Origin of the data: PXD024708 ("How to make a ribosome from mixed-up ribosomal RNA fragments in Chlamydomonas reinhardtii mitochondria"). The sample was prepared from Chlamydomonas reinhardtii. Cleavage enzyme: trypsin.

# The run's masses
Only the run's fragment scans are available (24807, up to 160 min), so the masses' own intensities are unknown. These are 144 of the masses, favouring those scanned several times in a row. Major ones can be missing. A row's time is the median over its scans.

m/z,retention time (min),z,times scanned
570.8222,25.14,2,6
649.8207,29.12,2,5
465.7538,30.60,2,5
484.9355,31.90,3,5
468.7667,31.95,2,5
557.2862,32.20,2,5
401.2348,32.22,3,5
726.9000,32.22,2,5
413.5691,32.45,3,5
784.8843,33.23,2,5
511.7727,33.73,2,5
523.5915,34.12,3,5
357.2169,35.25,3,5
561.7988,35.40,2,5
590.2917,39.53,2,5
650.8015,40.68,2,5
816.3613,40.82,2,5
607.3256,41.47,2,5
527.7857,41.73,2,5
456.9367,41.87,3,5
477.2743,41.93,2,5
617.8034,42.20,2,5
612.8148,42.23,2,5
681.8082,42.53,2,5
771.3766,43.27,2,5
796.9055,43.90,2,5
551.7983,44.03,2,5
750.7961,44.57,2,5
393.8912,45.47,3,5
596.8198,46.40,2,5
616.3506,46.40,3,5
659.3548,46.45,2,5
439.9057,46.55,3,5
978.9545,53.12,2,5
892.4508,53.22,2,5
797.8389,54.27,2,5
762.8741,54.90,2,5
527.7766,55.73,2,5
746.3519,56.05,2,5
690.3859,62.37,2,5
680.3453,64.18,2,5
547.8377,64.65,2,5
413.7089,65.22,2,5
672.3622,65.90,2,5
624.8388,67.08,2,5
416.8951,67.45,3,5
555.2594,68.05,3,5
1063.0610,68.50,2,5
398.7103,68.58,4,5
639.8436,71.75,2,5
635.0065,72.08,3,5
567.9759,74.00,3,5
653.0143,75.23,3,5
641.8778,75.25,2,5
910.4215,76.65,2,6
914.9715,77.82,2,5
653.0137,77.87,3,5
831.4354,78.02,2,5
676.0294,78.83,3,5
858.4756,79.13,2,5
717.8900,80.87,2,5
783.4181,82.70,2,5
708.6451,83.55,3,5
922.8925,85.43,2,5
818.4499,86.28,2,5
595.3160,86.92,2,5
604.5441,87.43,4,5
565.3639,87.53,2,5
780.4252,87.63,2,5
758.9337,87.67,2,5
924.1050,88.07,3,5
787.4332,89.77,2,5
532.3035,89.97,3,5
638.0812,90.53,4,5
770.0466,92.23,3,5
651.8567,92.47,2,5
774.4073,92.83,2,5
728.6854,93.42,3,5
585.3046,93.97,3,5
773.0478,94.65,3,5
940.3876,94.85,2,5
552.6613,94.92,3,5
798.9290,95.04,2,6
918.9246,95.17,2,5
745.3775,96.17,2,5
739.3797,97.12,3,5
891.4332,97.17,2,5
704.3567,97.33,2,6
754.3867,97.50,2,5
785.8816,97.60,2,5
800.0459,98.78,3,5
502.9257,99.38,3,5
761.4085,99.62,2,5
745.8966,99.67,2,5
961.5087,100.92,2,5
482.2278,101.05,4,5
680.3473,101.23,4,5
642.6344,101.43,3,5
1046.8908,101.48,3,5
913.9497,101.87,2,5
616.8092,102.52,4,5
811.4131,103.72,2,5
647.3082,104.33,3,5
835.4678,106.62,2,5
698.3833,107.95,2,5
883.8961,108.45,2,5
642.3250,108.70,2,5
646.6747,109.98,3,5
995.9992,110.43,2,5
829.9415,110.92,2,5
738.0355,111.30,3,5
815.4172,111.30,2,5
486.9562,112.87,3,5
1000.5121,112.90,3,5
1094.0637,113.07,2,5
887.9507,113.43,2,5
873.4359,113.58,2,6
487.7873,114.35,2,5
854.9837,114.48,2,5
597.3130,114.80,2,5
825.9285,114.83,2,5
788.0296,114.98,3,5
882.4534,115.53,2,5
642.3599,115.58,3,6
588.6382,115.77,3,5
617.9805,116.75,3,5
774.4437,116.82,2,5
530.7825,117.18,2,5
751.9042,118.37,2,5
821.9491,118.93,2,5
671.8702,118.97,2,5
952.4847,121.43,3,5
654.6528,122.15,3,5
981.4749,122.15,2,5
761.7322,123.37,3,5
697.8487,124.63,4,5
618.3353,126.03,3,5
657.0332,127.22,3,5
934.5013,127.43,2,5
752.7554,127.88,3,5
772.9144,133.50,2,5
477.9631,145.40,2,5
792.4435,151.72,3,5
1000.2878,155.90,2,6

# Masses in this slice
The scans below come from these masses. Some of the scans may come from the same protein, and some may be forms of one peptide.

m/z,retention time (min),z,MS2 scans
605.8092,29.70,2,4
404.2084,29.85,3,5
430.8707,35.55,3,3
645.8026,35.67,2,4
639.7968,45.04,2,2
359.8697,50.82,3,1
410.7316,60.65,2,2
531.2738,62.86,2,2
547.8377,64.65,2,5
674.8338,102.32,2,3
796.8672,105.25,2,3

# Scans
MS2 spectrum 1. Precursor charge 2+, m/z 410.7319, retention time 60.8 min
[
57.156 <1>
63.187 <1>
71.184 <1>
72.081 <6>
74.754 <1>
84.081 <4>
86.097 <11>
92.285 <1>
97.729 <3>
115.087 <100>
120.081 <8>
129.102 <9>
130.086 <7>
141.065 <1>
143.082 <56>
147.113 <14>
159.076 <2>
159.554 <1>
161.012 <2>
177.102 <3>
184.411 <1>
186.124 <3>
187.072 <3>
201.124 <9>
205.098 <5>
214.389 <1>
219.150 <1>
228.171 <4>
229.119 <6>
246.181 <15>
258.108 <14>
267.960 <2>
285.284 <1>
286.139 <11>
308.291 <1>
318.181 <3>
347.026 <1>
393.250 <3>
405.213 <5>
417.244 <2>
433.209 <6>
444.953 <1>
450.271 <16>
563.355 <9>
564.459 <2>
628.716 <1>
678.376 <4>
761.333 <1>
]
Putative peptide: AADIGFVK - very high
Protein: Uncharacterized protein (CHLRE_08g358556v5, A8JIE5)
Peak labels: 115.087 [a(2)], 143.082 [b(2)], 450.271 [y(4)], 246.181 [y(2)], 147.113 [y(1)], 258.108 [b(3)], 286.139 [internal-DIG], 86.097 [imm L/I], 201.124 [internal-DI-28], 563.355 [y(5)], 129.102 [y(1)-18], 120.081 [imm F], 130.086 [y(1)-17], 229.119 [internal-DI], 72.081 [imm V], 433.209 [internal-DIGF], 205.098 [internal-GF], 678.376 [y(6)], 84.081 [imm K-17], 228.171 [y(2)-18], 393.250 [y(3)], 318.181 [internal-IGF], 177.102 [internal-GF-28], 187.072 [internal-AD], 159.076 [internal-AD-28]

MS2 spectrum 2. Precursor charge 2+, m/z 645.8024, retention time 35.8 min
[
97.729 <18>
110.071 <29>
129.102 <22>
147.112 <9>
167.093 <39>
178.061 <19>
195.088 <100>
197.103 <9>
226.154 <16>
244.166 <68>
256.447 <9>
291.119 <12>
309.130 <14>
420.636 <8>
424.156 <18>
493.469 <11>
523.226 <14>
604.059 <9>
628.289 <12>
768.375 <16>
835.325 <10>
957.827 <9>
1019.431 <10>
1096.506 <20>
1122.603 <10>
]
Putative peptide: GHNDVWNSHPK - very high
Protein: Uncharacterized protein (CHLRE_08g358556v5, A8JIE5)
Peak labels: 195.088 [b(2)], 244.166 [y(2)], 167.093 [a(2)], 110.071 [imm H], 129.102 [y(1)-18], 1096.506 [y(9)], 424.156 [b(4)], 768.375 [y(6)], 226.154 [y(2)-18], 523.226 [b(5)], 309.130 [b(3)], 291.119 [b(3)-18], 147.112 [y(1)]

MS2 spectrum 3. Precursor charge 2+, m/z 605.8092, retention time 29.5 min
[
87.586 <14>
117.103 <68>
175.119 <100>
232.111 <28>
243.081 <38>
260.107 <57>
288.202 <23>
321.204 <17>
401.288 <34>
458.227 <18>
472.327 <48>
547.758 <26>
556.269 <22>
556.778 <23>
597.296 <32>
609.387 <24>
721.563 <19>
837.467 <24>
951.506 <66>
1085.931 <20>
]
Putative peptide: VC(+57.02)NNNHALIR - very high
Protein: Uncharacterized protein (CHLRE_08g358556v5, A8JIE5)
Peak labels: 175.119 [y(1)], 951.506 [y(8)], 260.107 [b(2)], 472.327 [y(4)], 401.288 [y(3)], 597.296 [prec-17^2], 232.111 [a(2)], 547.758 [y(9)-17^2], 609.387 [y(5)], 837.467 [y(7)], 288.202 [y(2)], 556.269 [y(9)^2]

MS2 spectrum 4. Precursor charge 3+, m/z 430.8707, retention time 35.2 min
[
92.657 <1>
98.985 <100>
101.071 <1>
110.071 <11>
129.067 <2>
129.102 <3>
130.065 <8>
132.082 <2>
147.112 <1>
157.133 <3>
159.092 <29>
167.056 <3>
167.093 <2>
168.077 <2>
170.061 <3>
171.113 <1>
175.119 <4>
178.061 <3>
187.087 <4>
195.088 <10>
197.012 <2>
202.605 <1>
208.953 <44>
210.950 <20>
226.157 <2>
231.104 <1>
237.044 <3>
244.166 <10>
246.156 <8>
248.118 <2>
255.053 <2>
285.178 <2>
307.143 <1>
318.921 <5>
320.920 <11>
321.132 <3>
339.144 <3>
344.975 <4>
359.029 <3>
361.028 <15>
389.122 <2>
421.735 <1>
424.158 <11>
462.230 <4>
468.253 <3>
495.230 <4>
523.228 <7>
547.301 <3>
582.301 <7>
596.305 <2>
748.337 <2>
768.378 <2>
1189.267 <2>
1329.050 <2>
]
Same neutral mass as scan 2, in a different charge state. Shared peaks include that scan's b(2), b(4), b(5), y(1), y(2) and y(6).
Putative peptide: GHNDVWNSHPK - very high
Protein: Uncharacterized protein (CHLRE_08g358556v5, A8JIE5)
Peak labels: 159.092 [imm W], 424.158 [b(4)], 110.071 [imm H], 244.166 [y(2)], 195.088 [b(2)], 582.301 [y(5)], 523.228 [b(5)], 495.230 [a(5)], 339.144 [internal-NSH], 129.102 [y(1)-18], 468.253 [y(4)], 321.132 [internal-NSH-18], 167.093 [a(2)], 768.378 [y(6)], 226.157 [y(2)-18], 147.112 [y(1)]

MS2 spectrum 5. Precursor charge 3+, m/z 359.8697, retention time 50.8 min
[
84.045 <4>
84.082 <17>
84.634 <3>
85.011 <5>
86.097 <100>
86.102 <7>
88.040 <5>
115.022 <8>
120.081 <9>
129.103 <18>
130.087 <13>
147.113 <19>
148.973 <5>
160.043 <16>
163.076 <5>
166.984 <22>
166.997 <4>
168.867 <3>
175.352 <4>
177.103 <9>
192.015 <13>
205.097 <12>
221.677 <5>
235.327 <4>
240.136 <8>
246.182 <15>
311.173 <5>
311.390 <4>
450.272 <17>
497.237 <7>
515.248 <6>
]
Against scan 1, this peptide measures about 257.14 Da heavier. Shared peaks include scan 1's y(1), y(2) and y(4). Shifted by that mass: scan 1's b(3) to 515.248 (b(5) here).
Putative peptide: EKAADIGFVK - high
Protein: Uncharacterized protein (CHLRE_08g358556v5, A8JIE5)
Peak labels: 86.097 [imm L/I], 147.113 [y(1)], 129.103 [y(1)-18], 450.272 [y(4)], 84.082 [imm K-17], 246.182 [y(2)], 130.087 [y(1)-17], 205.097 [internal-GF], 120.081 [imm F], 177.103 [internal-GF-28], 240.136 [b(2)-18], 497.237 [b(5)-18], 515.248 [b(5)], 88.040 [imm D], 311.173 [b(3)-18], 84.045 [imm E-18]

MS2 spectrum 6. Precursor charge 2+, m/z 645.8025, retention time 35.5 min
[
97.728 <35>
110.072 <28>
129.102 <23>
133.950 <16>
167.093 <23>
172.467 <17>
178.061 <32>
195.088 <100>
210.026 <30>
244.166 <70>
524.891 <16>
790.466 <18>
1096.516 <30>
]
The same precursor as scan 2 and at about the same time. The peaks in common include that scan's b(2), y(2) and y(9).
Putative peptide: GHNDVWNSHPK - low
Protein: Uncharacterized protein (CHLRE_08g358556v5, A8JIE5), if the peptide is right
Peak labels: 195.088 [b(2)], 244.166 [y(2)], 1096.516 [y(9)], 110.072 [imm H], 129.102 [y(1)-18], 167.093 [a(2)]

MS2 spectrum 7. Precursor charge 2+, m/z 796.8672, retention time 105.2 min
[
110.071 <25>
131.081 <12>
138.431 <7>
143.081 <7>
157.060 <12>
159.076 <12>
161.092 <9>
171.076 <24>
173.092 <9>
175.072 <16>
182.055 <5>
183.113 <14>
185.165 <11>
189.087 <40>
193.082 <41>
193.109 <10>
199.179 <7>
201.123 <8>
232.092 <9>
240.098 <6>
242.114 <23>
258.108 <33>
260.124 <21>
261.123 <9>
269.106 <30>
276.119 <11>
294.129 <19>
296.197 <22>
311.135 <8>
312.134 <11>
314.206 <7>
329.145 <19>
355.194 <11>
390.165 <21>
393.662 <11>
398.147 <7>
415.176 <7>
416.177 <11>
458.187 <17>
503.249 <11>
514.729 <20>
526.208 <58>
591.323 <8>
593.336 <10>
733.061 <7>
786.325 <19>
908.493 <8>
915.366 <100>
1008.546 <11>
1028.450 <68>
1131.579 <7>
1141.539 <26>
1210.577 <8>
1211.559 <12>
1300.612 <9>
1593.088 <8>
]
Putative peptide: HMEQPYELLSATSS - very high
Protein: Dihydrolipoamide acetyltransferase component of pyruvate dehydrogenase complex (DLA3p, A8HYH4)
Peak labels: 915.366 [b(7)], 1028.450 [b(8)], 526.208 [b(4)], 193.082 [y(2)], 189.087 [internal-TS], 258.108 [internal-EQ], 269.106 [b(2)], 1141.539 [b(9)], 110.071 [imm H], 171.076 [internal-TS-18], 242.114 [internal-SAT-18], 296.197 [internal-LLS-18], 260.124 [internal-SAT], 390.165 [internal-PYE], 514.729 [b(8)^2], 294.129 [y(3)], 786.325 [b(6)], 458.187 [b(7)^2], 175.072 [y(2)-18], 183.113 [internal-LS-18], 159.076 [internal-SA], 131.081 [internal-SA-28], 503.249 [internal-PYEL], 276.119 [y(3)-18], 173.092 [internal-AT], 261.123 [internal-PY], 161.092 [internal-TS-28], 201.123 [internal-LS], 314.206 [internal-LLS], 398.147 [b(3)], 240.098 [internal-EQ-18]

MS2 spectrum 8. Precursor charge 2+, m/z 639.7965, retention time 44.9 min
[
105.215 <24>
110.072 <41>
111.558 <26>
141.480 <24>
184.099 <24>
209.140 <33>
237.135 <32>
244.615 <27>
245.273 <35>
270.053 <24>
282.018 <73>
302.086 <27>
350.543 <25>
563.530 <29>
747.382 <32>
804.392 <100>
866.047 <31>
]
Putative peptide: GSC(+57.02)GIGGGIGGGSSR - low
Protein: Keratin, type I cytoskeletal 14 (KRT14, P02533, Homo sapiens) (or a close relative), a common contaminant, if the peptide is right
Peak labels: 804.392 [y(10)], 747.382 [y(9)]

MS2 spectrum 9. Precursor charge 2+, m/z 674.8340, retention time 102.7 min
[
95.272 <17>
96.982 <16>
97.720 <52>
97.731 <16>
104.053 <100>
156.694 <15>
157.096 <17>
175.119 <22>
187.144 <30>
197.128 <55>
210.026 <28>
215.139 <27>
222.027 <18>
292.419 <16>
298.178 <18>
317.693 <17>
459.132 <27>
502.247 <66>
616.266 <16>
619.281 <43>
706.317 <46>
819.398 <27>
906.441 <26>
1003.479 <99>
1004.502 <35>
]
Putative peptide: LTMPSLSPTMDR - very high
Protein: Dihydrolipoamide acetyltransferase component of pyruvate dehydrogenase complex (DLA3p, A8HYH4)
Peak labels: 104.053 [imm M], 1003.479 [y(9)], 502.247 [y(9)^2], 197.128 [b(2)-18], 706.317 [y(6)], 619.281 [y(5)], 187.144 [a(2)], 819.398 [y(7)], 215.139 [b(2)], 906.441 [y(8)], 175.119 [y(1)], 298.178 [internal-PSL]

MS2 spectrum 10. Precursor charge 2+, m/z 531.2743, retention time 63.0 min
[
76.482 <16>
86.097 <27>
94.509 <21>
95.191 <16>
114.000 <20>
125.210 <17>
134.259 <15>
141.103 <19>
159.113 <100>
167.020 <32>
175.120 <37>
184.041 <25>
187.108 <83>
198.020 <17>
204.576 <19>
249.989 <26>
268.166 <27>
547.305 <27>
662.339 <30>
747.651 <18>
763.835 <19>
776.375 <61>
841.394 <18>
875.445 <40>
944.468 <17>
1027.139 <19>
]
Putative peptide: VSVNDC(+57.02)VLR - very high
Protein: Dihydrolipoamide acetyltransferase component of pyruvate dehydrogenase complex (DLA3p, A8HYH4)
Peak labels: 159.113 [a(2)], 187.108 [b(2)], 776.375 [y(6)], 875.445 [y(7)], 175.120 [y(1)], 547.305 [y(4)], 268.166 [b(3)-18], 86.097 [imm L/I], 944.468 [y(8)-18]

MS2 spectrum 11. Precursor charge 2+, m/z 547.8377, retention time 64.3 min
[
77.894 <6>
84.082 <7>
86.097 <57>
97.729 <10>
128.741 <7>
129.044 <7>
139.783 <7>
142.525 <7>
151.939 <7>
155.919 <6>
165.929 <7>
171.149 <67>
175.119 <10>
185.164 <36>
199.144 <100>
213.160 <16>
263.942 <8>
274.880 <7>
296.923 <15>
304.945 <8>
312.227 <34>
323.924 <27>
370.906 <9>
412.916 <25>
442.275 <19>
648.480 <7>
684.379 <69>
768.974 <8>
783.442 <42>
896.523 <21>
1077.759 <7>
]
Putative peptide: VVLVGGQPAVR - very high
Protein: Dihydrolipoamide acetyltransferase component of pyruvate dehydrogenase complex (DLA3p, A8HYH4)
Peak labels: 199.144 [b(2)], 684.379 [y(7)], 171.149 [a(2)], 86.097 [imm L/I], 783.442 [y(8)], 185.164 [internal-VL-28], 312.227 [b(3)], 896.523 [y(9)], 442.275 [y(4)], 213.160 [internal-VL], 175.119 [y(1)]

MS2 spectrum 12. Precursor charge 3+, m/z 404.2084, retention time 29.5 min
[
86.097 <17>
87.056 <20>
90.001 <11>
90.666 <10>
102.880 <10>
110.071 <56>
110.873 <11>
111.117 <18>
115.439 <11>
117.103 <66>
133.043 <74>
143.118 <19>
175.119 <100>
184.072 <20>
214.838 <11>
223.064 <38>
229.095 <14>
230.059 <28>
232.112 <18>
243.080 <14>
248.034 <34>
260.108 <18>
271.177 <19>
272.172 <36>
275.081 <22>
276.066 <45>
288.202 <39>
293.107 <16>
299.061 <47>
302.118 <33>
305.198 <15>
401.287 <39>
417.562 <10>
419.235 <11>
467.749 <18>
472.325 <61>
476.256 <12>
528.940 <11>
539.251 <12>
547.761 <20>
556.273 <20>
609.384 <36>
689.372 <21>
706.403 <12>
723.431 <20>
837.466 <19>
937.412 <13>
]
The same neutral mass as scan 3, in a different charge state and at about the same time. Shared peaks include scan 3's b(2), y(1), y(2), y(3), y(4), y(5), y(7) and y(9)^2.
Putative peptide: VC(+57.02)NNNHALIR - very high
Protein: Uncharacterized protein (CHLRE_08g358556v5, A8JIE5)
Peak labels: 175.119 [y(1)], 133.043 [imm C(cam)], 472.325 [y(4)], 110.071 [imm H], 288.202 [y(2)], 401.287 [y(3)], 609.384 [y(5)], 275.081 [internal-C(+57.02)N], 547.761 [y(9)-17^2], 87.056 [imm N], 556.273 [y(9)^2], 723.431 [y(6)], 271.177 [y(2)-17], 837.466 [y(7)], 467.749 [y(8)-17^2], 260.108 [b(2)], 232.112 [a(2)], 86.097 [imm L/I], 305.198 [y(5)^2], 229.095 [internal-NN], 476.256 [y(8)^2], 706.403 [y(6)-17], 419.235 [y(7)^2]

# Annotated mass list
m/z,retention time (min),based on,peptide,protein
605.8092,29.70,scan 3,VC(+57.02)NNNHALIR,Uncharacterized protein (A8JIE5)
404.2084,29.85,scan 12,VC(+57.02)NNNHALIR,Uncharacterized protein (A8JIE5)
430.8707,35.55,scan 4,GHNDVWNSHPK,Uncharacterized protein (A8JIE5)
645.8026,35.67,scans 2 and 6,GHNDVWNSHPK,Uncharacterized protein (A8JIE5)
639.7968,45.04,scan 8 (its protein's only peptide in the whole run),GSC(+57.02)GIGGGIGGGSSR (uncertain),"KRT14 of Homo sapiens (or a close relative), a contaminant, if the peptide is right (rests on one peptide)"
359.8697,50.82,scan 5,EKAADIGFVK,Uncharacterized protein (A8JIE5)
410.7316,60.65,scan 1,AADIGFVK,Uncharacterized protein (A8JIE5)
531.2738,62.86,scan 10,VSVNDC(+57.02)VLR,DLA3p
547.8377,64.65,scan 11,VVLVGGQPAVR,DLA3p
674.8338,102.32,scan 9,LTMPSLSPTMDR,DLA3p
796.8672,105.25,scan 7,HMEQPYELLSATSS,DLA3p

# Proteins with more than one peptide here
- Scans 1, 2, 3, 4, 5 and 12: 4 peptides of Uncharacterized protein (CHLRE_08g358556v5, A8JIE5). These scans cover residues 2-12, 23-32 and 45-54 of its 56 residues. Scan 6 may belong here too.
- Scans 7, 9, 10 and 11: 4 peptides of Dihydrolipoamide acetyltransferase component of pyruvate dehydrogenase complex (DLA3p, A8HYH4). These scans cover residues 185-196, 466-474, 591-601 and 630-643 of its 643 residues.